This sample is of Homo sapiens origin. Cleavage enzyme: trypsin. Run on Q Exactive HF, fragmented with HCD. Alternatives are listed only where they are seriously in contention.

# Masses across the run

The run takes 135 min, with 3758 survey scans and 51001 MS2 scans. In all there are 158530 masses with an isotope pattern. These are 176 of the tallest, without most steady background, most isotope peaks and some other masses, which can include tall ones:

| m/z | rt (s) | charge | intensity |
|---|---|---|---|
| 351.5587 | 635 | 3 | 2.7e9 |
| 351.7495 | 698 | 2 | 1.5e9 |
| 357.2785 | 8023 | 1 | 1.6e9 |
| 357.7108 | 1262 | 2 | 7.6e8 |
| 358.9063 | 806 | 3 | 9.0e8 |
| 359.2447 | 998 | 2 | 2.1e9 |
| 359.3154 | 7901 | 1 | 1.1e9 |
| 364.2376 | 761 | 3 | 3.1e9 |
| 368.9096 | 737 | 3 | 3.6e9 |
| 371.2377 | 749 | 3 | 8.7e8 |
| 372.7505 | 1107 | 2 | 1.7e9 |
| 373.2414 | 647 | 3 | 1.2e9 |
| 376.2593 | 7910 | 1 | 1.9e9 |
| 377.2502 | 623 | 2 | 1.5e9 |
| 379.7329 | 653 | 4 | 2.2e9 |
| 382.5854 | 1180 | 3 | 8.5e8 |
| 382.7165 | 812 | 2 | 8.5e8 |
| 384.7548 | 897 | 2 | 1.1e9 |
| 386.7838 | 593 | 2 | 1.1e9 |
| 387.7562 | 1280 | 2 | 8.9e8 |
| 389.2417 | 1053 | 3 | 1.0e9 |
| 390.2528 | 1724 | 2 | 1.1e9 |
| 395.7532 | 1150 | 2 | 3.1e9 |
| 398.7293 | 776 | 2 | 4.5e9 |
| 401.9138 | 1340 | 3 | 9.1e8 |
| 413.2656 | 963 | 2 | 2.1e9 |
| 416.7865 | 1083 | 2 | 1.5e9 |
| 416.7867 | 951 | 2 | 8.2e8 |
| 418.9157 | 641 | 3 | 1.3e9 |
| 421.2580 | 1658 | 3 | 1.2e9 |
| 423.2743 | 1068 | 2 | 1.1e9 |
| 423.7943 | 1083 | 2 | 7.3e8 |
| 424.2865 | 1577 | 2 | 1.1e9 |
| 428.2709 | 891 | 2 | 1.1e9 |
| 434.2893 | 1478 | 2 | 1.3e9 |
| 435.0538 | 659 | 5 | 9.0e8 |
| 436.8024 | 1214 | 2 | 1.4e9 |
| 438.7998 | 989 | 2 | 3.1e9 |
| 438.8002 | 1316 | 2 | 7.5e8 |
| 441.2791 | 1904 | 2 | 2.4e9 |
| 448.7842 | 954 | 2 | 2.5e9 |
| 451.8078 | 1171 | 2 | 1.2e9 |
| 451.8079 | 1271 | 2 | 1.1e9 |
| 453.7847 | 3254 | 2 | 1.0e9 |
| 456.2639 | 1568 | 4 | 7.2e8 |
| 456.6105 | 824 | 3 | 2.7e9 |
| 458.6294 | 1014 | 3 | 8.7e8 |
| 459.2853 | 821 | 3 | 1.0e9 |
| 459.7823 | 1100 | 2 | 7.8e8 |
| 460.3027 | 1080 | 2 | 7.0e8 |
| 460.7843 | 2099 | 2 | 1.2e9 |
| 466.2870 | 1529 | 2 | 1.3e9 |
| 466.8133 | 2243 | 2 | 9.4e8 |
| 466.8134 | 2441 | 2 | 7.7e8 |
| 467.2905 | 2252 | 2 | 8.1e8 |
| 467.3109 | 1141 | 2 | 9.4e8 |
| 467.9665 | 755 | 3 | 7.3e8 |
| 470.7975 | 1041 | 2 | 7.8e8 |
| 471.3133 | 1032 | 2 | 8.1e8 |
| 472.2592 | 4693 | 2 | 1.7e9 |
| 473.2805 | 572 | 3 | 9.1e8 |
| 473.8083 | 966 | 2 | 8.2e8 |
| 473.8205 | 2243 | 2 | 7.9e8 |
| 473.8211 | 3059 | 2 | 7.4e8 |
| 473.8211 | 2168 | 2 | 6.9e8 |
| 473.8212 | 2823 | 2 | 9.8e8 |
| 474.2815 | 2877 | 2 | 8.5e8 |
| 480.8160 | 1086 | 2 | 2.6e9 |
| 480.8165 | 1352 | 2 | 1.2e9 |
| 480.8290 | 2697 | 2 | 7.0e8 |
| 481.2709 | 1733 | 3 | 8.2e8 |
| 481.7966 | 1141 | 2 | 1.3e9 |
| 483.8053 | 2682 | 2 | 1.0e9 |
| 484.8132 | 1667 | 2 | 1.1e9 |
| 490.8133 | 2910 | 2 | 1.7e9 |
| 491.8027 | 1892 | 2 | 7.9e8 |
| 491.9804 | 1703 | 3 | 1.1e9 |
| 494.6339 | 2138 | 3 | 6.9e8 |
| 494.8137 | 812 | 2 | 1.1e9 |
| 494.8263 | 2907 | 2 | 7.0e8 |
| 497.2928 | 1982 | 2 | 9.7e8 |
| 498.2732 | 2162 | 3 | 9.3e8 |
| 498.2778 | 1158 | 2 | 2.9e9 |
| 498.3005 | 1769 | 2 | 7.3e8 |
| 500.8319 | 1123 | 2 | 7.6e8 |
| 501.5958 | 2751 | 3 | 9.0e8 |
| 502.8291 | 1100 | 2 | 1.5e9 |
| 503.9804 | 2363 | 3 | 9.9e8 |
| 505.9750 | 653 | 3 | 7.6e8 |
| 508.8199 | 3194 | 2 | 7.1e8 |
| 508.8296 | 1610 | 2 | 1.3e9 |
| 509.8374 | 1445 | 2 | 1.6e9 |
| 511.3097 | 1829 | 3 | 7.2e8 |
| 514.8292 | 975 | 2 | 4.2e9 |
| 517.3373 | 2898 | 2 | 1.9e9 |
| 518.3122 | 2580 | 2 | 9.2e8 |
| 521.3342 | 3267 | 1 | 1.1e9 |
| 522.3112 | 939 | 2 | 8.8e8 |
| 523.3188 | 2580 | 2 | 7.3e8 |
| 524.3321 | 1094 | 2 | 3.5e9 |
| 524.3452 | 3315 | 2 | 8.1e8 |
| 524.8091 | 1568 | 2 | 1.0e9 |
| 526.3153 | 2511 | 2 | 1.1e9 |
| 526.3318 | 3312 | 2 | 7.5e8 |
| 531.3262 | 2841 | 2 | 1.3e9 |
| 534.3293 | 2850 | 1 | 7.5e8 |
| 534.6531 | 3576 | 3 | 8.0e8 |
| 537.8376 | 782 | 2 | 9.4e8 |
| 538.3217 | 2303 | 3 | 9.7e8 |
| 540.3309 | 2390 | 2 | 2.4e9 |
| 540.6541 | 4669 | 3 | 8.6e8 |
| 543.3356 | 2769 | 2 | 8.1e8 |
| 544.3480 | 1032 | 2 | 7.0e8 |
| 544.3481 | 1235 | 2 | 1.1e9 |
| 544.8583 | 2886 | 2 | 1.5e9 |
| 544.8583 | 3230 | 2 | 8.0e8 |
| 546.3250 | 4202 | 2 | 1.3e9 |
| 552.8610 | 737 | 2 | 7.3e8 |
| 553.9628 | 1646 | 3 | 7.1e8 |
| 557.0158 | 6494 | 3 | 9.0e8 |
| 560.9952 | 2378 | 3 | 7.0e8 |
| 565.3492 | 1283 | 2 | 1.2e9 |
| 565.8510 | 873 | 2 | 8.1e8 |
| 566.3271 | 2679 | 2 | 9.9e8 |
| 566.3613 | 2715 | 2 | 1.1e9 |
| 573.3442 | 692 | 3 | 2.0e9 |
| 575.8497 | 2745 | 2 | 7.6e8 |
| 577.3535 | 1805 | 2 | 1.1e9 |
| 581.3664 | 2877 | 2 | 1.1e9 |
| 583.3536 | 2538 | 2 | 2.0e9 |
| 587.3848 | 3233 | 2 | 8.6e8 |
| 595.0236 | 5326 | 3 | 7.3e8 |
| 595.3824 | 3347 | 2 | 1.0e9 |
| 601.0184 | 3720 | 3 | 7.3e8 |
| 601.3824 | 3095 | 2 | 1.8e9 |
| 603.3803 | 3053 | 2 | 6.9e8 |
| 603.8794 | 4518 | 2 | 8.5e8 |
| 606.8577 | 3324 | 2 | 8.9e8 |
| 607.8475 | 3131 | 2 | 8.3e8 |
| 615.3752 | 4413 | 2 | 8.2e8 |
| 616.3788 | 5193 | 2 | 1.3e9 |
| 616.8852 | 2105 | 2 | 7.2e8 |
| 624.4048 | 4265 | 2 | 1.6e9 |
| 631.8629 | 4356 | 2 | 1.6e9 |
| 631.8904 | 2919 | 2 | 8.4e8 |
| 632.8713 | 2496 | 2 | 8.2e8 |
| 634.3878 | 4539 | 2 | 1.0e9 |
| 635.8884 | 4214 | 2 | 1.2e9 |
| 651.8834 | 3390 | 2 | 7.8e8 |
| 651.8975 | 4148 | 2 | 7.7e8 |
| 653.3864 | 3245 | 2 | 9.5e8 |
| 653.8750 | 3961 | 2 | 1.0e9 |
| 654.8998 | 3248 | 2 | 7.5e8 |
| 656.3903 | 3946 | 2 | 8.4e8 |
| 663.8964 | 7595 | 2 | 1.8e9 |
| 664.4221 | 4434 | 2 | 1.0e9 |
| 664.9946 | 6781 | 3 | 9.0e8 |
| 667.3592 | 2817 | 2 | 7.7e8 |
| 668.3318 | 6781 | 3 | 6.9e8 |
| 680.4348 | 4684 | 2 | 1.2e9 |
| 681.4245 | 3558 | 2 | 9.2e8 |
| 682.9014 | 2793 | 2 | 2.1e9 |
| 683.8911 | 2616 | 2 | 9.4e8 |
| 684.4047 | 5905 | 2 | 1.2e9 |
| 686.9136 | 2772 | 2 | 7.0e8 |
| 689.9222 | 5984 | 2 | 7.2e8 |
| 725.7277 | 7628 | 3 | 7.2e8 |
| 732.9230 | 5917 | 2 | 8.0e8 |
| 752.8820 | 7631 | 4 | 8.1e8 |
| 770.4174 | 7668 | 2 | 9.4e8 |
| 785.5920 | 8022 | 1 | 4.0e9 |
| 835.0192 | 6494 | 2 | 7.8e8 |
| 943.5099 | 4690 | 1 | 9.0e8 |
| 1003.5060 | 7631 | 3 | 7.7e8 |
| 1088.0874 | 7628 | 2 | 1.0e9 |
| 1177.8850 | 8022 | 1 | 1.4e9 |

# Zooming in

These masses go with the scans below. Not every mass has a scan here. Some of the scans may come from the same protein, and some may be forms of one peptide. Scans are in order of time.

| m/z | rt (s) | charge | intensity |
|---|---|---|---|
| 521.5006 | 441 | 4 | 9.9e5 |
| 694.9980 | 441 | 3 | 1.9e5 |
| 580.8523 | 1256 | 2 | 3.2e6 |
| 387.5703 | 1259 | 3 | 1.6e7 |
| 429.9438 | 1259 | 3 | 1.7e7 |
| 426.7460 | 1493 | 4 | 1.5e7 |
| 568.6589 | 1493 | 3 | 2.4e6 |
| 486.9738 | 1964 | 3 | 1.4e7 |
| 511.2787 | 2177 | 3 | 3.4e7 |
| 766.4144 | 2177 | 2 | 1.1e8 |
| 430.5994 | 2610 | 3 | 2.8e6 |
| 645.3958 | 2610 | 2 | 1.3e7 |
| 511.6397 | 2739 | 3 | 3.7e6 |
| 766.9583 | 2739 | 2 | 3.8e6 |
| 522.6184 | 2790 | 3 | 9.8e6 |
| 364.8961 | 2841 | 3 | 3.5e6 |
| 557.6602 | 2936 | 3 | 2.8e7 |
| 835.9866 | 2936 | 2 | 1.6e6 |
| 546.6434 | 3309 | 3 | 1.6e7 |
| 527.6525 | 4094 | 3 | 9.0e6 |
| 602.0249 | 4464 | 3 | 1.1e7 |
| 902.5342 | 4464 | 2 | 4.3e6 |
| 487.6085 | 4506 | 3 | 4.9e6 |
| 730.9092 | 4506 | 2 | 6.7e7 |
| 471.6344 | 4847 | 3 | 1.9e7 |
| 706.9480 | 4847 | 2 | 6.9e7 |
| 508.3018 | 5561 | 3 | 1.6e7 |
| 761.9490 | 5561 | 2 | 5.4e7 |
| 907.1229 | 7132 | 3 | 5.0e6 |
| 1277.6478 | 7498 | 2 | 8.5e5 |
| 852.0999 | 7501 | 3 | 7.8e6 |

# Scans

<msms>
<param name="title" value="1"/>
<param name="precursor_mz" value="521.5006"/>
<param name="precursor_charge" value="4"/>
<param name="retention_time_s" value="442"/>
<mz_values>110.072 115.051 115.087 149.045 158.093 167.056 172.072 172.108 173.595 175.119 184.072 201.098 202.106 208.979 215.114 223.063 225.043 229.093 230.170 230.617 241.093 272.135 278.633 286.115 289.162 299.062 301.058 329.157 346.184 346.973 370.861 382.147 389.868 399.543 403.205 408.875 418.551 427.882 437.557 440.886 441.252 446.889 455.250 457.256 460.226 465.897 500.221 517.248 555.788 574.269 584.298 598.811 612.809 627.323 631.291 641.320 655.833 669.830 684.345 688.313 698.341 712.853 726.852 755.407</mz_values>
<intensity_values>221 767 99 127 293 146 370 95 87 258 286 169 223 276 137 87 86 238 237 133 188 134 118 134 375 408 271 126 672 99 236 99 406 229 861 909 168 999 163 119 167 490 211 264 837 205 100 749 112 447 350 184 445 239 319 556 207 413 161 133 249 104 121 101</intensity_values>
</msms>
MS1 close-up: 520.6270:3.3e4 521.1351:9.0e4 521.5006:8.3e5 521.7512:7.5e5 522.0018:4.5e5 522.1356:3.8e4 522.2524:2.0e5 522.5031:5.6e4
Candidates, best first:
#1 (tmt)-MGRPTHSGGGGGGGGGGGGGGGGR | 99%
Source protein: Transformer-2 protein homolog alpha (TRA2A, Q13595)
Annotation: 110.072 imm(H), 115.051 GG internal, 158.093 y1-NH3, 172.072 GGG internal, 173.595 y4(2+), 175.119 y1, 202.106 y5(2+), 215.114 y2-NH3, 229.093 GGGG internal, 230.170 tag ion, 230.617 y6(2+), 272.135 y3-NH3, 289.162 y3, 329.157 y4-NH3, 346.184 y4, 370.861 b9(3+), 389.868 b10(3+), 403.205 y5, 408.875 b11(3+), 427.882 b12(3+), 446.889 b13(3+), 455.250 b6(2+), 460.226 y6, 465.897 b14(3+), 500.221 y7-NH3, 517.248 y7, 555.788 b9(2+), 574.269 y8, 584.298 b10(2+), 612.809 b11(2+), 631.291 y9, 641.320 b12(2+), 669.830 b13(2+), 688.313 y10, 698.341 b14(2+), 726.852 b15(2+), 755.407 b5-NH3

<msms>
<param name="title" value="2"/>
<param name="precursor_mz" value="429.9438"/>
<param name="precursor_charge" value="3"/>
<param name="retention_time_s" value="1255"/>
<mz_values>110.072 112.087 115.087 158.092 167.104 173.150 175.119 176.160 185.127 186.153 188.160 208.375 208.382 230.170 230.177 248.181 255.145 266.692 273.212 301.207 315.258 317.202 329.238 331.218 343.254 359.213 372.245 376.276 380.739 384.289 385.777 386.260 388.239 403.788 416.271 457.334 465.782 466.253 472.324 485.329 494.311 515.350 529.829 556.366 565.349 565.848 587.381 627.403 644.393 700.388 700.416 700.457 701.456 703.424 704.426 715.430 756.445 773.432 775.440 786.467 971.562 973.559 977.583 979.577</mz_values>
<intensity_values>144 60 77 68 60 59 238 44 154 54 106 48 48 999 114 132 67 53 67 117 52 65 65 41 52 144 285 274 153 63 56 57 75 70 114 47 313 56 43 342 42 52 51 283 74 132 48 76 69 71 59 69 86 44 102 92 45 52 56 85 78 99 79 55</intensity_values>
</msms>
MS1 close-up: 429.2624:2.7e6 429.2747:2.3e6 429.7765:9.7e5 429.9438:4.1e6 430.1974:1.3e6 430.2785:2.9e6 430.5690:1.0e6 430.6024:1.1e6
Candidates, best first:
#1 (tmt)-AALAAERK(tmt) | 99%
Source protein: Dynamin-2 (DNM2, P50570) (or a close relative)
Annotation: 112.087 imm(R-NH3), 230.170 tag ion, 266.692 y2(2+), 273.212 a1, 301.207 b1, 372.245 b2, 376.276 y1, 457.334 a3, 485.329 b3, 494.311 y7(2+), 515.350 y2-NH3, 556.366 b4, 627.403 b5, 644.393 y3-NH3, 715.430 y4-NH3, 756.445 b6, 786.467 y5-NH3

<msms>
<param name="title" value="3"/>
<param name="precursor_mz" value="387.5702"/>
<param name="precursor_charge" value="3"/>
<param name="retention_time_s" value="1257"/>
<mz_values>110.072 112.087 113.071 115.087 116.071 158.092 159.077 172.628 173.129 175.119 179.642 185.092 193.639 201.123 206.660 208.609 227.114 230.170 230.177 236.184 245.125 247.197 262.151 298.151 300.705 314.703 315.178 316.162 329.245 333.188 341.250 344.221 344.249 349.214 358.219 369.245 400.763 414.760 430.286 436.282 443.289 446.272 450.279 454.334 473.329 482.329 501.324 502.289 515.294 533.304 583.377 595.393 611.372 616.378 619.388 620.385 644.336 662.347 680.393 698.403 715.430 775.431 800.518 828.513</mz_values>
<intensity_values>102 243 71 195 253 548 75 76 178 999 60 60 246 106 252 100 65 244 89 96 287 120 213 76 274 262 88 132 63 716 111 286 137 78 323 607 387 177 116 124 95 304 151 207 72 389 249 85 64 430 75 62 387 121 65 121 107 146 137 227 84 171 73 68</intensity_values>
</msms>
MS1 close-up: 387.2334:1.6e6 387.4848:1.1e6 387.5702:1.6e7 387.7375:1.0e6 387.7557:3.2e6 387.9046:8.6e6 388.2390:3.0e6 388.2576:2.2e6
Candidates, best first:
#1 (tmt)-RLESLASR | 99%
Source protein: Unconventional myosin-XVIIIa (MYO18A, Q92614)
Annotation: 112.087 imm(R-NH3), 158.092 y1-NH3, 159.077 AS internal, 173.129 SL-CO internal, 175.119 y1, 193.639 b1(2+), 201.123 SL internal, 230.170 tag ion, 245.125 y2-NH3, 262.151 y2, 314.703 b3(2+), 315.178 y3-H2O, 316.162 y3-NH3, 333.188 y3, 349.214 b4-H2O(2+), 358.219 b4(2+), 414.760 b5(2+), 446.272 y4, 450.279 b6(2+), 482.329 b2-NH3, 515.294 y5-H2O, 533.304 y5, 611.372 b3-NH3, 644.336 y6-H2O, 662.347 y6, 698.403 b4-NH3, 715.430 b4, 775.431 y7, 800.518 a5, 828.513 b5

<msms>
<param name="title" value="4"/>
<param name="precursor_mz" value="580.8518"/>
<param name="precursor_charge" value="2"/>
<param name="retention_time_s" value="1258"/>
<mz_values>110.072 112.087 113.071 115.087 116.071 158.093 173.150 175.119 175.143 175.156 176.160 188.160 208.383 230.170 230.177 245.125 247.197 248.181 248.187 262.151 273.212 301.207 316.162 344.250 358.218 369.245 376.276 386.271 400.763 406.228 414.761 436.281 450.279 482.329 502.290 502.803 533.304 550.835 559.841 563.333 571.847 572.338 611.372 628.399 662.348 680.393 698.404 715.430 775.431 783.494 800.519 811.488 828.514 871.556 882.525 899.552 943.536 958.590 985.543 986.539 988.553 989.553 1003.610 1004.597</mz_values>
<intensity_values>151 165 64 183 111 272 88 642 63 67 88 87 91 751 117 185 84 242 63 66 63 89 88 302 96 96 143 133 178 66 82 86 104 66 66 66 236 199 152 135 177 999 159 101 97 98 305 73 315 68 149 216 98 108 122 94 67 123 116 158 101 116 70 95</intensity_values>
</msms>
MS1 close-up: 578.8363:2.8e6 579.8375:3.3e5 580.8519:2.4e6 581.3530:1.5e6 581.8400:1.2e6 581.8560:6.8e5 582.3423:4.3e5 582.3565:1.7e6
Same neutral mass as scan 3, in a different charge state and at about the same time. The peaks in common include that scan's b5, b5(2+), b6(2+), y1, y2, y5, y6 and y7.
Candidates, best first:
#1 (tmt)-RLESLASR | 99%
Source protein: Unconventional myosin-XVIIIa (MYO18A, Q92614)
Annotation: 112.087 imm(R-NH3), 158.093 y1-NH3, 175.119 y1, 230.170 tag ion, 245.125 y2-NH3, 262.151 y2, 316.162 y3-NH3, 358.218 b4(2+), 386.271 b1, 414.761 b5(2+), 450.279 b6(2+), 482.329 b2-NH3, 533.304 y5, 571.847 parent-H2O(2+), 572.338 parent-NH3(2+), 611.372 b3-NH3, 628.399 b3, 662.348 y6, 698.404 b4-NH3, 715.430 b4, 775.431 y7, 800.519 a5, 811.488 b5-NH3, 828.514 b5, 871.556 a6, 882.525 b6-NH3, 899.552 b6

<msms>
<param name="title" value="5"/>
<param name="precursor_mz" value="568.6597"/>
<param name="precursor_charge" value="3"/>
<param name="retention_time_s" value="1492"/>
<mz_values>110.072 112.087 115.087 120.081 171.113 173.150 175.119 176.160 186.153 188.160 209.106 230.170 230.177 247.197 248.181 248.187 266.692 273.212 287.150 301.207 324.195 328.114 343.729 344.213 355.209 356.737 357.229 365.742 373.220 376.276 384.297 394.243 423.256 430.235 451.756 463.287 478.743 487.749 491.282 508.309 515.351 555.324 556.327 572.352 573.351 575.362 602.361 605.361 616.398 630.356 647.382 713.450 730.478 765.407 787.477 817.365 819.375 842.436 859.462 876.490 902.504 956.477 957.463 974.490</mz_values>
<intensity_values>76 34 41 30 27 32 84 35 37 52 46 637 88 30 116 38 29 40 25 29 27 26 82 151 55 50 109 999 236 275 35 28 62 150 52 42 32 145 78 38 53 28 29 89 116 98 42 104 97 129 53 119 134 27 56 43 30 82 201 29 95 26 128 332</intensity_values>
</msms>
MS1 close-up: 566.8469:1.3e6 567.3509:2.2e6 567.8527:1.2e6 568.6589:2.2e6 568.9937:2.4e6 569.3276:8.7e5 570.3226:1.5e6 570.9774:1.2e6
Candidates, best first:
#1 (tmt)-NFRPDDPTRK(tmt) | 99%
Source protein: Dynamin-2 (DNM2, P50570)
Annotation: 112.087 imm(R-NH3), 120.081 imm(F), 230.170 tag ion, 266.692 y2(2+), 324.195 b3(2+), 328.114 PDD internal, 344.213 b1, 355.209 PTR internal, 356.737 y4-H2O(2+), 357.229 y4-NH3(2+), 365.742 y4(2+), 376.276 y1, 423.256 y5(2+), 430.235 b5(2+), 463.287 a2, 478.743 b6-H2O(2+), 487.749 b6(2+), 491.282 b2, 515.351 y2-NH3, 616.398 y3-NH3, 630.356 b3-NH3, 647.382 b3, 713.450 y4-NH3, 730.478 y4, 842.436 b5-NH3, 859.462 b5, 956.477 b6-H2O, 957.463 b6-NH3, 974.490 b6

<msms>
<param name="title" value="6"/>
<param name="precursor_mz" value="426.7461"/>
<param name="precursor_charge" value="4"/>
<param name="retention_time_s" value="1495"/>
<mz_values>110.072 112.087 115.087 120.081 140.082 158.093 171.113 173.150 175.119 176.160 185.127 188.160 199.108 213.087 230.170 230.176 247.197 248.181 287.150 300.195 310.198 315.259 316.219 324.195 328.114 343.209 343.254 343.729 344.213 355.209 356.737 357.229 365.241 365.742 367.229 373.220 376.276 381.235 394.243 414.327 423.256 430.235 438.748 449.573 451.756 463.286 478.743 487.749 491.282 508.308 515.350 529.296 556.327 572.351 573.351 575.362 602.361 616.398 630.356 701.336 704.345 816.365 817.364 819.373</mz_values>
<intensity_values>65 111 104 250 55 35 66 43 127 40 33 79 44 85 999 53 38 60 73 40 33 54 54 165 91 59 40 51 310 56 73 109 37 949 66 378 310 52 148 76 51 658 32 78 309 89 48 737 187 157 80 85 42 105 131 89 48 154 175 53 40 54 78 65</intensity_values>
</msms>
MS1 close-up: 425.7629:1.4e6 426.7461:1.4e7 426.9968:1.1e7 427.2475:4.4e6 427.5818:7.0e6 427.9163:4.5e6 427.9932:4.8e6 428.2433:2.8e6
The same neutral mass as scan 5, at another charge and at about the same time. The peaks in common include scan 5's b1, b2, b3(2+), b5(2+), b6(2+), y1, y4(2+) and y5(2+).
Candidates, best first:
#1 (tmt)-NFRPDDPTRK(tmt) | 99%
Source protein: Dynamin-2 (DNM2, P50570)
Annotation: 112.087 imm(R-NH3), 120.081 imm(F), 171.113 PT-CO internal, 199.108 PT internal, 213.087 PD internal, 230.170 tag ion, 316.219 a1, 324.195 b3(2+), 328.114 PDD internal, 344.213 b1, 355.209 PTR internal, 356.737 y4-H2O(2+), 357.229 y4-NH3(2+), 365.742 y4(2+), 376.276 y1, 423.256 y5(2+), 430.235 b5(2+), 463.286 a2, 478.743 b6-H2O(2+), 487.749 b6(2+), 491.282 b2, 515.350 y2-NH3, 529.296 y7(2+), 616.398 y3-NH3, 630.356 b3-NH3

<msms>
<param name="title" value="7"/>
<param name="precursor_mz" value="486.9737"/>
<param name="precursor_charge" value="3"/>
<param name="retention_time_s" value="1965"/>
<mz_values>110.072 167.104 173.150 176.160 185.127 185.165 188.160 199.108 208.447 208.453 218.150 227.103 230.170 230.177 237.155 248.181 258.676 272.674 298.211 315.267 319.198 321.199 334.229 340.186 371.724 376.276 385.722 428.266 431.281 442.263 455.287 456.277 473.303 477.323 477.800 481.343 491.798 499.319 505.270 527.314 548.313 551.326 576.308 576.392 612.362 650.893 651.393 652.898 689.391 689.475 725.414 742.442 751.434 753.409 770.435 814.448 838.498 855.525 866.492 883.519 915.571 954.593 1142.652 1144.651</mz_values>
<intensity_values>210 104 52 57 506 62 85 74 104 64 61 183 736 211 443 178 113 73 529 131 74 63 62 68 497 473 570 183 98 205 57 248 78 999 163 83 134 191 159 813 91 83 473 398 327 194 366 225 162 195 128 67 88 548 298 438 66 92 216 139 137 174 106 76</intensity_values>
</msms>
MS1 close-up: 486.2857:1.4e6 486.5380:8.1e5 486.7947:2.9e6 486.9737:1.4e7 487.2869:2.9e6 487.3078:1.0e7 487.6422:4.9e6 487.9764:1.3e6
Candidates, best first:
#1 (tmt)-SRAPELVTK(tmt) | 99%
Source protein: Unconventional myosin-XVIIIa (MYO18A, Q92614)
Annotation: 199.108 PE-CO internal, 227.103 PE internal, 230.170 tag ion, 237.155 b2(2+), 272.674 b3(2+), 321.199 b4(2+), 340.186 PEL internal, 376.276 y1, 385.722 b5(2+), 442.263 b6(2+), 456.277 b2-NH3, 473.303 b2, 477.323 y2, 491.798 b7(2+), 527.314 b3-NH3, 576.392 y3, 689.475 y4, 742.442 a5, 753.409 b5-NH3, 770.435 b5, 855.525 a6, 866.492 b6-NH3, 883.519 b6, 915.571 y6

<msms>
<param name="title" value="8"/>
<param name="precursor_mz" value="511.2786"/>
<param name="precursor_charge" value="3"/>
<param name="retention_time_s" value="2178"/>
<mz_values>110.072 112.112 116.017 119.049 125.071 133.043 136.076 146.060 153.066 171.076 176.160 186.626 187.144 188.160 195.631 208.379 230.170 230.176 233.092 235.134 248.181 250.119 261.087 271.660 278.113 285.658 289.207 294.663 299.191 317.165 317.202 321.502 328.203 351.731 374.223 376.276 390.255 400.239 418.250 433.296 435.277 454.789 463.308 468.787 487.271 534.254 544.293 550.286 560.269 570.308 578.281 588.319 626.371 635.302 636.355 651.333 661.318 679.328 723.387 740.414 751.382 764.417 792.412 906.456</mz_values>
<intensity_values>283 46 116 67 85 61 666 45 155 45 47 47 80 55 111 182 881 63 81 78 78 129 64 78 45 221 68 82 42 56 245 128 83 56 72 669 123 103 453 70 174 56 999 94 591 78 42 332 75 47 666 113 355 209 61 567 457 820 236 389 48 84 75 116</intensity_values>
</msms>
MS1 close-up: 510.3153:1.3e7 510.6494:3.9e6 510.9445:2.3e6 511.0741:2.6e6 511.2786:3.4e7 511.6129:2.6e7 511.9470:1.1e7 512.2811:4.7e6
Candidates, best first:
#1 (tmt)-STC(cam)TINYSK(tmt) | 99%
Source protein: Alpha-aminoadipic semialdehyde dehydrogenase (ALDH7A1, P49419)
Annotation: 133.043 imm(C(cam)), 136.076 imm(Y), 230.170 tag ion, 250.119 NY-CO internal, 278.113 NY internal, 289.207 a1, 317.202 b1, 376.276 y1, 390.255 a2, 400.239 b2-H2O, 418.250 b2, 463.308 y2, 550.286 a3, 560.269 b3-H2O, 578.281 b3, 626.371 y3, 651.333 a4, 661.318 b4-H2O, 679.328 b4, 723.387 y4-NH3, 740.414 y4, 764.417 a5, 792.412 b5, 906.456 b6

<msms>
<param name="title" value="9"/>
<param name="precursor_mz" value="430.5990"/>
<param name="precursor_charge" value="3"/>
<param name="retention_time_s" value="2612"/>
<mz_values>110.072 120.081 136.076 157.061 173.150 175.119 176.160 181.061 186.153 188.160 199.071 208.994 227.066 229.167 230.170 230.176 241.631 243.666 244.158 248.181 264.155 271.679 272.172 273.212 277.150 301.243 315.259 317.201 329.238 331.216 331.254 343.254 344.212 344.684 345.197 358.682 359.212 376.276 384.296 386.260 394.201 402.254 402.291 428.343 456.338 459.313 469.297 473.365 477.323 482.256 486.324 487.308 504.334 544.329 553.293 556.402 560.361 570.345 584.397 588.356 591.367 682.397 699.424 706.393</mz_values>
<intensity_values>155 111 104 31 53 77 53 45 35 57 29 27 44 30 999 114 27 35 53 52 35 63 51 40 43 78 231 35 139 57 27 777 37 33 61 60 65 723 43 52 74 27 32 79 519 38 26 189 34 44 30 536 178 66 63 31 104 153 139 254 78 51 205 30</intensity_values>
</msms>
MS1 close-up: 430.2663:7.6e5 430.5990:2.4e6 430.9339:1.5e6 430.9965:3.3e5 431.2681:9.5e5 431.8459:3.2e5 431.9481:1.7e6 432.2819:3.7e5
Candidates, best first:
#1 (tmt)-LLQDSQK(tmt) | 99%
Source protein: Unconventional myosin-XVIIIa (MYO18A, Q92614)
Annotation: 230.170 tag ion, 244.158 y2-NH3(2+), 315.259 a1, 343.254 b1, 376.276 y1, 428.343 a2, 456.338 b2, 486.324 y2-H2O, 487.308 y2-NH3, 504.334 y2, 556.402 a3, 584.397 b3, 591.367 y3, 682.397 b4-NH3, 699.424 b4, 706.393 y4

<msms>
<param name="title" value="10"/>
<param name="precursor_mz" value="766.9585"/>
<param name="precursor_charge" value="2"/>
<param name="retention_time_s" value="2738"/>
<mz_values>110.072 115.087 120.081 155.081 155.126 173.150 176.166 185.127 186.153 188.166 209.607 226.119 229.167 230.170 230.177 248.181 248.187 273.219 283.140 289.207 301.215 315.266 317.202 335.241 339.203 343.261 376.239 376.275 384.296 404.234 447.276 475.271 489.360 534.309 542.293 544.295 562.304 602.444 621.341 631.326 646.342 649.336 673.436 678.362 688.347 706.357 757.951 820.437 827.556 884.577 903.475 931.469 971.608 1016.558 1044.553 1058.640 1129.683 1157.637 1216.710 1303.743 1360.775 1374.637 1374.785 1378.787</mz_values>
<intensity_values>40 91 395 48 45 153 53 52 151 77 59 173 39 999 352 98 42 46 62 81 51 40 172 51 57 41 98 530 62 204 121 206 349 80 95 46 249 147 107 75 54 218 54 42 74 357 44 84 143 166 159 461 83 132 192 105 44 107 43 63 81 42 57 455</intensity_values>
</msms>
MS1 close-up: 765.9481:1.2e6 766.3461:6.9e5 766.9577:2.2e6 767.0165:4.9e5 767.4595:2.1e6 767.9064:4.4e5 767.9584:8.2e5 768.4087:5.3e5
Candidates, best first:
#1 (tmt)-SSASSGPQILK(tmt) | 99%
Source protein: Integrin alpha-5 (ITGA5, P08648)
Annotation: 155.081 GP internal, 226.119 PQ internal, 230.170 tag ion, 283.140 GPQ internal, 289.207 a1, 317.202 b1, 339.203 PQI internal, 376.239 a2, 376.275 y1, 404.234 b2, 447.276 a3, 475.271 b3, 489.360 y2, 534.309 a4, 544.295 b4-H2O, 562.304 b4, 602.444 y3, 621.341 a5, 631.326 b5-H2O, 649.336 b5, 678.362 a6, 688.347 b6-H2O, 706.357 b6, 757.951 parent-H2O(2+), 827.556 y5, 884.577 y6, 903.475 a8, 931.469 b8, 971.608 y7, 1016.558 a9, 1044.553 b9, 1058.640 y8, 1129.683 y9, 1157.637 b10, 1216.710 y10

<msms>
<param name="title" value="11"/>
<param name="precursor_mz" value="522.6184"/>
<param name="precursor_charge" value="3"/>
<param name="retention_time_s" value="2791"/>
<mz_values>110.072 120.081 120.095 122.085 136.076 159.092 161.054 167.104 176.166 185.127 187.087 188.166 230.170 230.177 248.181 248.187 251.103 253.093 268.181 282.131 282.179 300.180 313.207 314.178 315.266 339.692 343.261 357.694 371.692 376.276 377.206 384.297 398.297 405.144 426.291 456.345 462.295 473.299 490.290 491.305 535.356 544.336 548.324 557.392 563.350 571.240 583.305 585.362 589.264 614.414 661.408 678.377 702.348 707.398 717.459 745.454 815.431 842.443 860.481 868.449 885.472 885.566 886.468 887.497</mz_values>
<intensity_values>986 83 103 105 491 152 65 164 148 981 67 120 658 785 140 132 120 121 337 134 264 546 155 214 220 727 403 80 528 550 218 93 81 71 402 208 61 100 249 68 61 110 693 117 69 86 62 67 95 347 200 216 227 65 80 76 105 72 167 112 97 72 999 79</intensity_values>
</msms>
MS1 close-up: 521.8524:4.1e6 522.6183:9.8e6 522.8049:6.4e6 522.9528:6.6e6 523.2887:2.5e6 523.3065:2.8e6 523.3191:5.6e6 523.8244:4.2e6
Candidates, best first:
#1 (tmt)-M(ox)LHDYIGDK(tmt) | 99%
Source protein: Puromycin-sensitive aminopeptidase (NPEPPS, P55786) (or a close relative)
Annotation: 110.072 imm(H), 136.076 imm(Y), 230.170 tag ion, 314.178 b3(2+), 371.692 b4(2+), 376.276 y1, 377.206 b1, 426.291 b2-CH4SO, 462.295 a2, 490.290 b2, 491.305 y2, 548.324 y3, 563.350 b3-CH4SO, 661.408 y4, 678.377 b4-CH4SO

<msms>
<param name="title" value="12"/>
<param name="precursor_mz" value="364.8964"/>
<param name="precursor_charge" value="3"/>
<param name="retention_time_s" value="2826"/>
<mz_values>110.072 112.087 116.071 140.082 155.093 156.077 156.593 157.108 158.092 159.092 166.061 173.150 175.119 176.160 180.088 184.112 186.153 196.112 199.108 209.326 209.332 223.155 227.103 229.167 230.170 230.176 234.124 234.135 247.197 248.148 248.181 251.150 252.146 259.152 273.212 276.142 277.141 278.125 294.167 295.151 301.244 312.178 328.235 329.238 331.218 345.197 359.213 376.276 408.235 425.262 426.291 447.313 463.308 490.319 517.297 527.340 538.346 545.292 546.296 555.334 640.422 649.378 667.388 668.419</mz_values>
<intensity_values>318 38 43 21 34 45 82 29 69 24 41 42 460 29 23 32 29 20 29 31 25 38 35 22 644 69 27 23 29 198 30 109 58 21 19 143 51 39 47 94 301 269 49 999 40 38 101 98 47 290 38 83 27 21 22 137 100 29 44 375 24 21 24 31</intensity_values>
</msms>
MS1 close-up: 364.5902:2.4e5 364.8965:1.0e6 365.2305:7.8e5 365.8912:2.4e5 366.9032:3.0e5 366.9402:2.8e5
Candidates, best first:
#1 (tmt)-VPELLHR | 99%
Source protein: Proteasome activator complex subunit 4 (PSME4, Q14997)
Annotation: 110.072 imm(H), 112.087 imm(R-NH3), 156.593 y2(2+), 157.108 y1-H2O, 158.092 y1-NH3, 175.119 y1, 199.108 PE-CO internal, 223.155 LH-CO internal, 227.103 PE internal, 230.170 tag ion, 251.150 LH internal, 294.167 y2-H2O, 295.151 y2-NH3, 301.244 a1, 312.178 y2, 329.238 b1, 408.235 y3-NH3, 425.262 y3, 426.291 b2, 527.340 a3, 538.346 y4, 555.334 b3, 640.422 a4, 649.378 y5-H2O, 667.388 y5, 668.419 b4

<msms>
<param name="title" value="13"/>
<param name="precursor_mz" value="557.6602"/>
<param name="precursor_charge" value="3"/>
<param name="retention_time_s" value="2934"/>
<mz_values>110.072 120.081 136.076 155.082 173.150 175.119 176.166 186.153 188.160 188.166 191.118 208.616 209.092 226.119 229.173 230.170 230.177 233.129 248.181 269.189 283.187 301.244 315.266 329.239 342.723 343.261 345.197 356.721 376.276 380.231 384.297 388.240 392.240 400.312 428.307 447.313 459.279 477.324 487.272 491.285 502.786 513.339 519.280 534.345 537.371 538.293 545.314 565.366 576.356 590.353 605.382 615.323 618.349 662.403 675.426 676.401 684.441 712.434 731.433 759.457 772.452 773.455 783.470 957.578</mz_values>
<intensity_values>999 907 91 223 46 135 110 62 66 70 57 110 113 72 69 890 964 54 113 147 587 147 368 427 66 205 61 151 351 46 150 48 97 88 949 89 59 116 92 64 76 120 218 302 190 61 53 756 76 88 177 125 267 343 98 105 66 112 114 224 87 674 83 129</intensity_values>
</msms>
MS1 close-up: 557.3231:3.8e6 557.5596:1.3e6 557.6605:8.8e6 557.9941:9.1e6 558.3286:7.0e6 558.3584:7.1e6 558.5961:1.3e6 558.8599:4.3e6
Candidates, best first:
#1 (tmt)-VVHFAEPGAGTK(tmt) | 99%
Source protein: Unconventional myosin-XVIIIa (MYO18A, Q92614)
Annotation: 110.072 imm(H), 120.081 imm(F), 155.082 PG internal, 226.119 PGA internal, 230.170 tag ion, 283.187 b3(2+), 301.244 a1, 329.239 b1, 356.721 b4(2+), 376.276 y1, 380.231 y6(2+), 392.240 b5(2+), 400.312 a2, 428.307 b2, 477.324 y2, 534.345 y3, 537.371 a3, 565.366 b3, 605.382 y4, 662.403 y5, 684.441 a4, 712.434 b4, 759.457 y6, 783.470 b5

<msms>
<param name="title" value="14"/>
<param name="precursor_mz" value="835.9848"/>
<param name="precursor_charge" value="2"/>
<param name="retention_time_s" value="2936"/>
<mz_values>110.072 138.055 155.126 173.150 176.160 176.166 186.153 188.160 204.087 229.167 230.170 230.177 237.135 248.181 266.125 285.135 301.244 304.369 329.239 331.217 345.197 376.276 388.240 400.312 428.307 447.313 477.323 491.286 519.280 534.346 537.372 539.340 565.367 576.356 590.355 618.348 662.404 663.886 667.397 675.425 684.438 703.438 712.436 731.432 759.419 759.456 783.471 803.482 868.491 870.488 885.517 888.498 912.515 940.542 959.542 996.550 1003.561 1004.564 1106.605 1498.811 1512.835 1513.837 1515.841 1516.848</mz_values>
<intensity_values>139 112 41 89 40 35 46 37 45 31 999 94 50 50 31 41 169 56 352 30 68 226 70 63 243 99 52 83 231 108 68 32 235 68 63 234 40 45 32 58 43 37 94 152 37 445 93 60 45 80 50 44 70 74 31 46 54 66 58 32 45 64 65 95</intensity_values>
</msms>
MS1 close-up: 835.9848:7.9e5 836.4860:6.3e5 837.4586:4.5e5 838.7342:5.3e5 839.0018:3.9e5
Same neutral mass as scan 13, in a different charge state and at about the same time. Shared peaks include that scan's b3, b4, b5, y1, y2, y3, y5 and y6.
Candidates, best first:
#1 (tmt)-VVHFAEPGAGTK(tmt) | 99%
Source protein: Unconventional myosin-XVIIIa (MYO18A, Q92614)
Annotation: 110.072 imm(H), 230.170 tag ion, 237.135 VH internal, 285.135 HF internal, 301.244 a1, 329.239 b1, 376.276 y1, 400.312 a2, 428.307 b2, 477.323 y2, 534.346 y3, 537.372 a3, 565.367 b3, 662.404 y5, 684.438 a4, 712.436 b4, 759.456 y6, 783.471 b5, 870.488 y7-H2O, 888.498 y7, 912.515 b6, 959.542 y8, 1106.605 y9

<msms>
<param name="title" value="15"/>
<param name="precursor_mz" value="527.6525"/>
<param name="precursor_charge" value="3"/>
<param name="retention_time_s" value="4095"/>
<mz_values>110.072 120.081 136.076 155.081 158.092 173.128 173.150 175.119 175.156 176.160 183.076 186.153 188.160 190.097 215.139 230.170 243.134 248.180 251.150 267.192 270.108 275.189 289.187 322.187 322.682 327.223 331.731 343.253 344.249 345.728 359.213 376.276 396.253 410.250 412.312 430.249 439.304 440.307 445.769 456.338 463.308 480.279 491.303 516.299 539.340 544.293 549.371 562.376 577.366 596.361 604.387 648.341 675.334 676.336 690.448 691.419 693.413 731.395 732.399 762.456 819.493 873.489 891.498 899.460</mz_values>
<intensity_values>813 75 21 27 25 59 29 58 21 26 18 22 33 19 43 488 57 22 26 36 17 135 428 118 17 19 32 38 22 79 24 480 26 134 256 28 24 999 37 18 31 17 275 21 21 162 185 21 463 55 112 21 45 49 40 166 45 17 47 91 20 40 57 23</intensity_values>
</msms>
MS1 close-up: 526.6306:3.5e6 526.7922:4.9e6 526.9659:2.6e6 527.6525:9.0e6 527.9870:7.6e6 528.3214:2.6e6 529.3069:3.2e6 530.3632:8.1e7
Candidates, best first:
#1 (tmt)-PLHLEASLDK(tmt) | 99%
Source protein: Beta-arrestin-1 (ARRB1, P49407)
Annotation: 110.072 imm(H), 215.139 LE-CO internal, 230.170 tag ion, 243.134 LE internal, 251.150 LH internal, 289.187 b3(2+), 327.223 b1, 345.728 b4(2+), 376.276 y1, 410.250 b5(2+), 412.312 a2, 440.307 b2, 445.769 b6(2+), 480.279 b7-H2O(2+), 491.303 y2, 549.371 a3, 577.366 b3, 604.387 y3, 690.448 b4, 691.419 y4, 762.456 y5, 819.493 b5, 873.489 y6-H2O, 891.498 y6

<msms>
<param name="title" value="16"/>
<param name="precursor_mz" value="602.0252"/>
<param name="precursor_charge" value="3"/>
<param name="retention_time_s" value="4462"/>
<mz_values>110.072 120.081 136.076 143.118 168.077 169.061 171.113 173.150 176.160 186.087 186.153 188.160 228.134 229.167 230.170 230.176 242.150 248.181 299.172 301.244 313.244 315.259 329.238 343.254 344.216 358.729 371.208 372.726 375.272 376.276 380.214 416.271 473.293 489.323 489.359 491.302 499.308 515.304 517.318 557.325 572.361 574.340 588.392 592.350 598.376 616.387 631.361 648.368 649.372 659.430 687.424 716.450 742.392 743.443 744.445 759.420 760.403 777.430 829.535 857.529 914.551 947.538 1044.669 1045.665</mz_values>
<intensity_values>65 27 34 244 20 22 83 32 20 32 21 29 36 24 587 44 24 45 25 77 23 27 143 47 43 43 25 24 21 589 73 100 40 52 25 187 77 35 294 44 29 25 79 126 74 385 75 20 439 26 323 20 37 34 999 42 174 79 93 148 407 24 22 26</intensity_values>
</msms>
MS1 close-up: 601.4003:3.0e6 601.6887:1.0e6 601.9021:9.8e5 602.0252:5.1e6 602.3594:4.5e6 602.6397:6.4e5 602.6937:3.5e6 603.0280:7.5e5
Candidates, best first:
#1 (tmt)-VSTVAGIGIQGTDK(tmt) | 99%
Source protein: NHL repeat-containing protein 2 (NHLRC2, Q8NBF2)
Annotation: 143.118 VA-CO internal, 171.113 VA internal, 186.087 QG internal, 228.134 VAG internal, 230.170 tag ion, 242.150 IQ internal, 299.172 GIQ internal, 301.244 a1, 329.238 b1, 376.276 y1, 380.214 y5-H2O(2+), 416.271 b2, 473.293 y2-H2O, 489.323 a3, 491.302 y2, 499.308 b3-H2O, 517.318 b3, 574.340 y3-H2O, 588.392 a4, 592.350 y3, 598.376 b4-H2O, 616.387 b4, 631.361 y4-H2O, 649.372 y4, 659.430 a5, 687.424 b5, 716.450 a6, 744.445 b6, 759.420 y5-H2O, 760.403 y5-NH3, 777.430 y5, 829.535 a7, 857.529 b7, 914.551 b8, 947.538 y7

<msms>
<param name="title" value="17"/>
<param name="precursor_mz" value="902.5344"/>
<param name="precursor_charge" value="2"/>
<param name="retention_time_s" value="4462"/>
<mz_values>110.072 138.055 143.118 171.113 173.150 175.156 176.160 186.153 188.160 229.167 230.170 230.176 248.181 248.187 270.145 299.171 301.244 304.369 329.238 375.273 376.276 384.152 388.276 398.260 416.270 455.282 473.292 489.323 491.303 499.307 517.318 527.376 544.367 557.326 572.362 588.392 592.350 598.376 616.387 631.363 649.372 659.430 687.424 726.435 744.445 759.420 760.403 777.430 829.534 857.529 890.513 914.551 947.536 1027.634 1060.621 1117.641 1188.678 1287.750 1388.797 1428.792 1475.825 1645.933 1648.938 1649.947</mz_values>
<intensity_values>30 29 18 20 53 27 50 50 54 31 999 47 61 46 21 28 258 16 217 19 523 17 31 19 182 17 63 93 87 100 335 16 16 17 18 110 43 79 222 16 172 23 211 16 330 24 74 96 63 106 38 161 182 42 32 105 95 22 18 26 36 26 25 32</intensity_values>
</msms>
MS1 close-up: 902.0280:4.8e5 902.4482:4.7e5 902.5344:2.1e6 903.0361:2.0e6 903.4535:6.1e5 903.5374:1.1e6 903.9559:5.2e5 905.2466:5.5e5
The same neutral mass as scan 16, in a different charge state and at about the same time. Shared peaks include that scan's b7, b8, y1, y2, y3, y4, y5 and y7.
Candidates, best first:
#1 (tmt)-VSTVAGIGIQGTDK(tmt) | 99%
Source protein: NHL repeat-containing protein 2 (NHLRC2, Q8NBF2)
Annotation: 143.118 VA-CO internal, 171.113 VA internal, 230.170 tag ion, 299.171 GIQ internal, 301.244 a1, 329.238 b1, 376.276 y1, 388.276 a2, 398.260 b2-H2O, 416.270 b2, 473.292 y2-H2O, 489.323 a3, 491.303 y2, 499.307 b3-H2O, 517.318 b3, 588.392 a4, 592.350 y3, 598.376 b4-H2O, 616.387 b4, 631.363 y4-H2O, 649.372 y4, 659.430 a5, 687.424 b5, 726.435 b6-H2O, 744.445 b6, 759.420 y5-H2O, 760.403 y5-NH3, 777.430 y5, 829.534 a7, 857.529 b7, 890.513 y6, 914.551 b8, 947.536 y7, 1027.634 b9, 1060.621 y8, 1117.641 y9, 1188.678 y10, 1287.750 y11, 1388.797 y12, 1428.792 b13, 1475.825 y13

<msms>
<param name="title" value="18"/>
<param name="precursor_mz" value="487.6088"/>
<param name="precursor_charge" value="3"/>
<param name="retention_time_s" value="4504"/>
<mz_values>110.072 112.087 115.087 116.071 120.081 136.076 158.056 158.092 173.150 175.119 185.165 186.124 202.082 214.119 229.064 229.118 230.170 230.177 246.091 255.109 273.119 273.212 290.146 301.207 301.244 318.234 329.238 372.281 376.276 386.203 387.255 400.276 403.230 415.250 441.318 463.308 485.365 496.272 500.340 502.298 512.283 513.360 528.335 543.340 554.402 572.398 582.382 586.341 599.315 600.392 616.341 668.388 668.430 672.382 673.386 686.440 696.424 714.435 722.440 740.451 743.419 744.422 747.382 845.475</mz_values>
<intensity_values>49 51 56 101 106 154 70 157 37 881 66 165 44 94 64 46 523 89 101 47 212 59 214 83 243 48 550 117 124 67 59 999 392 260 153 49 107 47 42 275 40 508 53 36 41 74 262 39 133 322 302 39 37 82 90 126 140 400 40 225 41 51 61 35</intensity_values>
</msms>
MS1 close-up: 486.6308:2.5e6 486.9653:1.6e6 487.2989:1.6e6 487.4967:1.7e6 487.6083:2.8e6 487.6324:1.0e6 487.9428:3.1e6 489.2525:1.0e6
Candidates, best first:
#1 (tmt)-VALSNMNVIDR | 99%
Source protein: Puromycin-sensitive aminopeptidase (NPEPPS, P55786) (or a close relative)
Annotation: 112.087 imm(R-NH3), 158.092 y1-NH3, 175.119 y1, 186.124 NV-CO internal, 202.082 SN internal, 214.119 NV internal, 229.118 ID internal, 230.170 tag ion, 246.091 NM internal, 273.119 y2-NH3, 290.146 y2, 301.244 a1, 329.238 b1, 372.281 a2, 386.203 y3-NH3, 400.276 b2, 403.230 y3, 485.365 a3, 502.298 y4, 513.360 b3, 572.398 a4, 582.382 b4-H2O, 599.315 y5-NH3, 600.392 b4, 616.341 y5, 686.440 a5, 696.424 b5-H2O, 714.435 b5, 747.382 y6, 845.475 b6

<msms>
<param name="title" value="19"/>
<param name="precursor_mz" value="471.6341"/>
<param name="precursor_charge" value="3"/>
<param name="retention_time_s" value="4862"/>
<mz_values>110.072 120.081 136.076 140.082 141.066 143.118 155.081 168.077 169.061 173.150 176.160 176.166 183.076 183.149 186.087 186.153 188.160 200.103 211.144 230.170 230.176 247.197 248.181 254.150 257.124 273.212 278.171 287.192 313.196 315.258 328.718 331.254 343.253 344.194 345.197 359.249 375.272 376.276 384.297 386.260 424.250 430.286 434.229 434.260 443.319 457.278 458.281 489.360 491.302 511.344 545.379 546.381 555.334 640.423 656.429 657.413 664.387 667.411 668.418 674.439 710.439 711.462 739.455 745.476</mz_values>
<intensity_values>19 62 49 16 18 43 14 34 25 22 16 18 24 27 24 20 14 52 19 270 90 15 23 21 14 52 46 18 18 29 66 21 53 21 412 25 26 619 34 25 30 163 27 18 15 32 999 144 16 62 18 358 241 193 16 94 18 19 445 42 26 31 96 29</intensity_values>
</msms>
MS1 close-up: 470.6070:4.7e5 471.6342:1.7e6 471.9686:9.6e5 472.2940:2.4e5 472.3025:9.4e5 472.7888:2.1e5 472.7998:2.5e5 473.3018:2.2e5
Candidates, best first:
#1 (tmt)-DLPLAQGIK(tmt) | 99%
Source protein: Alpha-aminoadipic semialdehyde dehydrogenase (ALDH7A1, P49419)
Annotation: 183.149 LP-CO internal, 186.087 QG internal, 200.103 AQ internal, 211.144 LP internal, 230.170 tag ion, 257.124 AQG internal, 345.197 b1, 359.249 y1-NH3, 376.276 y1, 430.286 a2, 458.281 b2, 489.360 y2, 546.381 y3, 555.334 b3, 640.423 a4, 656.429 y4-H2O, 657.413 y4-NH3, 668.418 b4, 674.439 y4, 711.462 a5, 739.455 b5, 745.476 y5

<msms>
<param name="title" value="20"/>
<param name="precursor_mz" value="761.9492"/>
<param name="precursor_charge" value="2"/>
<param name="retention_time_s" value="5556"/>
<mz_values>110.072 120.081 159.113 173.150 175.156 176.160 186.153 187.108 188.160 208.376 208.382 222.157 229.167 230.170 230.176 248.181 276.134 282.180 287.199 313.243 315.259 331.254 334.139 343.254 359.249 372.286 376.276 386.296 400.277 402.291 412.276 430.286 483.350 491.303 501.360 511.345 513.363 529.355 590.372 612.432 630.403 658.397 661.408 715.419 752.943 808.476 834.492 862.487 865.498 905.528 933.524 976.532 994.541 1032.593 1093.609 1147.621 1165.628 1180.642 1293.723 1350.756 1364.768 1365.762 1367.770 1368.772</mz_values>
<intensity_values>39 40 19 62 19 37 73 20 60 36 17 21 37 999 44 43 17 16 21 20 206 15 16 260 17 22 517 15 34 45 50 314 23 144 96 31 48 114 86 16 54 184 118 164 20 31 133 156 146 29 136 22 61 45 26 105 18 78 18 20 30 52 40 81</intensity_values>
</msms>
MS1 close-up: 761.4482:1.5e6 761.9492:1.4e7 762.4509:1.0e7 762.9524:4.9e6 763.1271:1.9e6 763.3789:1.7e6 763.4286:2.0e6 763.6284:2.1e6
Candidates, best first:
#1 (tmt)-LSVEGFAVDK(tmt) | 99%
Source protein: Puromycin-sensitive aminopeptidase (NPEPPS, P55786)
Annotation: 120.081 imm(F), 159.113 SV-CO internal, 187.108 SV internal, 230.170 tag ion, 276.134 GFA internal, 315.259 a1, 334.139 EGF internal, 343.254 b1, 359.249 y1-NH3, 376.276 y1, 402.291 a2, 412.276 b2-H2O, 430.286 b2, 491.303 y2, 501.360 a3, 511.345 b3-H2O, 529.355 b3, 590.372 y3, 630.403 a4, 658.397 b4, 661.408 y4, 715.419 b5, 752.943 parent-H2O(2+), 808.476 y5, 834.492 a6, 862.487 b6, 865.498 y6, 905.528 a7, 933.524 b7, 976.532 y7-H2O, 994.541 y7, 1032.593 b8, 1093.609 y8, 1147.621 b9, 1180.642 y9

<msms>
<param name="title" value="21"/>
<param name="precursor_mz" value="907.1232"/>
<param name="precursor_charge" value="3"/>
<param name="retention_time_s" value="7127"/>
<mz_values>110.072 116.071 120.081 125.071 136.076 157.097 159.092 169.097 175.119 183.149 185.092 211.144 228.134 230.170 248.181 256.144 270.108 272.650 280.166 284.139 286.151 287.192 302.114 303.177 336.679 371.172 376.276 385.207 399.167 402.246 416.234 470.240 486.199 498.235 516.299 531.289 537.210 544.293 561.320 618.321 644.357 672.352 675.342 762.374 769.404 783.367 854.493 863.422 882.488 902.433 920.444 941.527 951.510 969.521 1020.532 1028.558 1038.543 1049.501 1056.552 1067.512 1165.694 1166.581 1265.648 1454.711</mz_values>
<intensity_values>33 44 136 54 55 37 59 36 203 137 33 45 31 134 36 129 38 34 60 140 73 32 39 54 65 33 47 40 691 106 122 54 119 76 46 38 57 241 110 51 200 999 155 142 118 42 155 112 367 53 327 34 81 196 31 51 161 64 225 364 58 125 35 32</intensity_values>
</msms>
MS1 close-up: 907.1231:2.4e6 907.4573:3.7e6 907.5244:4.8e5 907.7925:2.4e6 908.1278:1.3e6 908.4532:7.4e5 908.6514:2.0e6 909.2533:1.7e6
Candidates, best first:
#1 (tmt)-GEQQPISSPWDVVFGTSGSEVQR | 99%
Source protein: NHL repeat-containing protein 2 (NHLRC2, Q8NBF2)
Annotation: 120.081 imm(F), 157.097 SP-CO internal, 159.092 imm(W), 175.119 y1, 183.149 PI-CO internal, 185.092 SP internal, 211.144 PI internal, 228.134 VQ internal, 230.170 tag ion, 256.144 PW-CO internal, 284.139 PW internal, 286.151 y2-NH3, 287.192 b1, 302.114 WD internal, 303.177 y2, 371.172 SPW internal, 385.207 PISS internal, 399.167 PWD internal, 402.246 y3, 416.234 b2, 486.199 SPWD internal, 498.235 PWDV internal, 516.299 a3, 531.289 y4, 544.293 b3, 618.321 y5, 644.357 a4, 672.352 b4, 675.342 y6, 762.374 y7, 769.404 b5, 854.493 a6, 863.422 y8, 882.488 b6, 902.433 y9-H2O, 920.444 y9, 941.527 a7, 951.510 b7-H2O, 969.521 b7, 1028.558 a8, 1038.543 b8-H2O, 1049.501 y10-H2O, 1056.552 b8, 1067.512 y10, 1166.581 y11, 1265.648 y12, 1454.711 b11

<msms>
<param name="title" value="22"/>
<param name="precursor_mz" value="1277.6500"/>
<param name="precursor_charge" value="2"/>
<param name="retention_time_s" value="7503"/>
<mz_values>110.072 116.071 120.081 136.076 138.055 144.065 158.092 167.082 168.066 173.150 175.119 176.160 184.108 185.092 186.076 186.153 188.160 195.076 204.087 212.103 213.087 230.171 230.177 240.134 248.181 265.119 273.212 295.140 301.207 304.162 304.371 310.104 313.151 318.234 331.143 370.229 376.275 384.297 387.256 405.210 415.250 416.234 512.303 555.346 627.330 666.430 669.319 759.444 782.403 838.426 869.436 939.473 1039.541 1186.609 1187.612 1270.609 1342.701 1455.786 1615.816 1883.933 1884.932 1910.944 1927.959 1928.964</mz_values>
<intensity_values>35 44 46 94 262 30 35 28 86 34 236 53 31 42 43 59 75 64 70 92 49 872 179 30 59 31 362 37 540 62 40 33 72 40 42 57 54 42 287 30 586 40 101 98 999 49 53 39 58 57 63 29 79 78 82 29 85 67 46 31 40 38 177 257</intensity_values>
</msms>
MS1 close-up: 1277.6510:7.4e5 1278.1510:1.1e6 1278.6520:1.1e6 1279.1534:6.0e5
Candidates, best first:
#1 (tmt)-ANPDPNTC(cam)LGVFGLSLYTTER | 99%
Source protein: Transformer-2 protein homolog alpha (TRA2A, Q13595)
Annotation: 120.081 imm(F), 136.076 imm(Y), 158.092 y1-NH3, 175.119 y1, 184.108 NP-CO internal, 185.092 PD-CO internal, 212.103 NP internal, 213.087 PD internal, 230.171 tag ion, 265.119 YT internal, 273.212 a1, 295.140 PNT-H2O internal, 301.207 b1, 304.162 y2, 313.151 PNT internal, 331.143 C(cam)LG internal, 387.256 a2, 405.210 y3, 415.250 b2, 512.303 b3, 627.330 b4, 669.319 y5, 782.403 y6, 838.426 b6, 869.436 y7, 939.473 b7, 1039.541 y9, 1186.609 y10, 1187.612 y10 isotope, 1342.701 y12, 1455.786 y13, 1615.816 y14, 1910.944 y17-NH3, 1927.959 y17, 1928.964 y17 isotope

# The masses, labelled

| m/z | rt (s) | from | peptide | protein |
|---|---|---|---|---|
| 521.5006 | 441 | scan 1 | (tmt)-MGRPTHSGGGGGGGGGGGGGGGGR | TRA2A |
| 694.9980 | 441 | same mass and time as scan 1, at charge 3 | (tmt)-MGRPTHSGGGGGGGGGGGGGGGGR | TRA2A |
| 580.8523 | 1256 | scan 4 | (tmt)-RLESLASR | MYO18A |
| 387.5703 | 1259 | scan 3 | (tmt)-RLESLASR | MYO18A |
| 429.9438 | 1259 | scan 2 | (tmt)-AALAAERK(tmt) | DNM2 (or a close relative) |
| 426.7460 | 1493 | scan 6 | (tmt)-NFRPDDPTRK(tmt) | DNM2 |
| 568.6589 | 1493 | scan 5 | (tmt)-NFRPDDPTRK(tmt) | DNM2 |
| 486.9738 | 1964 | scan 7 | (tmt)-SRAPELVTK(tmt) | MYO18A |
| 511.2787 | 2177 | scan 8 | (tmt)-STC(cam)TINYSK(tmt) | ALDH7A1 |
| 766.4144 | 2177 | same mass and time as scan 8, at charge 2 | (tmt)-STC(cam)TINYSK(tmt) | ALDH7A1 |
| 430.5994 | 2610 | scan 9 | (tmt)-LLQDSQK(tmt) | MYO18A |
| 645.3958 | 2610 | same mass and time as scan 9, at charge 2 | (tmt)-LLQDSQK(tmt) | MYO18A |
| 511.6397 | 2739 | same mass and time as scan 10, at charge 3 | (tmt)-SSASSGPQILK(tmt) | ITGA5 |
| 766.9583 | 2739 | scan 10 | (tmt)-SSASSGPQILK(tmt) | ITGA5 |
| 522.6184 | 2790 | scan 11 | (tmt)-M(ox)LHDYIGDK(tmt) | NPEPPS (or a close relative) |
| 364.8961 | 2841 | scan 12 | (tmt)-VPELLHR | PSME4 |
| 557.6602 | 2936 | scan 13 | (tmt)-VVHFAEPGAGTK(tmt) | MYO18A |
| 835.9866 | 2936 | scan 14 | (tmt)-VVHFAEPGAGTK(tmt) | MYO18A |
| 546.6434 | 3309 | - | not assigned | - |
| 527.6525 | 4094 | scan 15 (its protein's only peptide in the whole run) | (tmt)-PLHLEASLDK(tmt) | ARRB1 (rests on one peptide) |
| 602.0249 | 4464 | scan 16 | (tmt)-VSTVAGIGIQGTDK(tmt) | NHLRC2 |
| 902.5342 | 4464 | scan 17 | (tmt)-VSTVAGIGIQGTDK(tmt) | NHLRC2 |
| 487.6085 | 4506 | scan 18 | (tmt)-VALSNMNVIDR | NPEPPS (or a close relative) |
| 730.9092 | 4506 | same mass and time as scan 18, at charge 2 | (tmt)-VALSNMNVIDR | NPEPPS (or a close relative) |
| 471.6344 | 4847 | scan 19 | (tmt)-DLPLAQGIK(tmt) | ALDH7A1 |
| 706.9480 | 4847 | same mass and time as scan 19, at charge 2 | (tmt)-DLPLAQGIK(tmt) | ALDH7A1 |
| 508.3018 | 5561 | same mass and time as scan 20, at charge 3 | (tmt)-LSVEGFAVDK(tmt) | NPEPPS |
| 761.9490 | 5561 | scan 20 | (tmt)-LSVEGFAVDK(tmt) | NPEPPS |
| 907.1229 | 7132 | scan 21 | (tmt)-GEQQPISSPWDVVFGTSGSEVQR | NHLRC2 |
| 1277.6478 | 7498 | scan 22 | (tmt)-ANPDPNTC(cam)LGVFGLSLYTTER | TRA2A |
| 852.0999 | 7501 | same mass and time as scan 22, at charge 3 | (tmt)-ANPDPNTC(cam)LGVFGLSLYTTER | TRA2A |

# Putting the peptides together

- Scans 1 and 22: 2 peptides of Transformer-2 protein homolog alpha (TRA2A, Q13595). These scans cover residues 113-133 and 209-232 of its 282 residues.
- Scans 2, 5 and 6: 2 peptides of Dynamin-2 (DNM2, P50570). These scans cover residues 250-257 and 316-325 of its 870 residues. 1 of the peptides could also come from a close relative.
- Scans 3, 4, 7, 9, 13 and 14: 4 peptides of Unconventional myosin-XVIIIa (MYO18A, Q92614). These scans cover residues 191-199, 253-264, 961-967 and 1840-1847 of its 2054 residues.
- Scans 8 and 19: 2 peptides of Alpha-aminoadipic semialdehyde dehydrogenase (ALDH7A1, P49419). These scans cover residues 520-537 of its 539 residues.
- Scans 11, 18 and 20: 3 peptides of Puromycin-sensitive aminopeptidase (NPEPPS, P55786). These scans cover residues 211-221, 447-455 and 854-863 of its 919 residues. 2 of the peptides could also come from a close relative.
- Scans 16, 17 and 21: 2 peptides of NHL repeat-containing protein 2 (NHLRC2, Q8NBF2). These scans cover residues 311-324 and 330-352 of its 726 residues.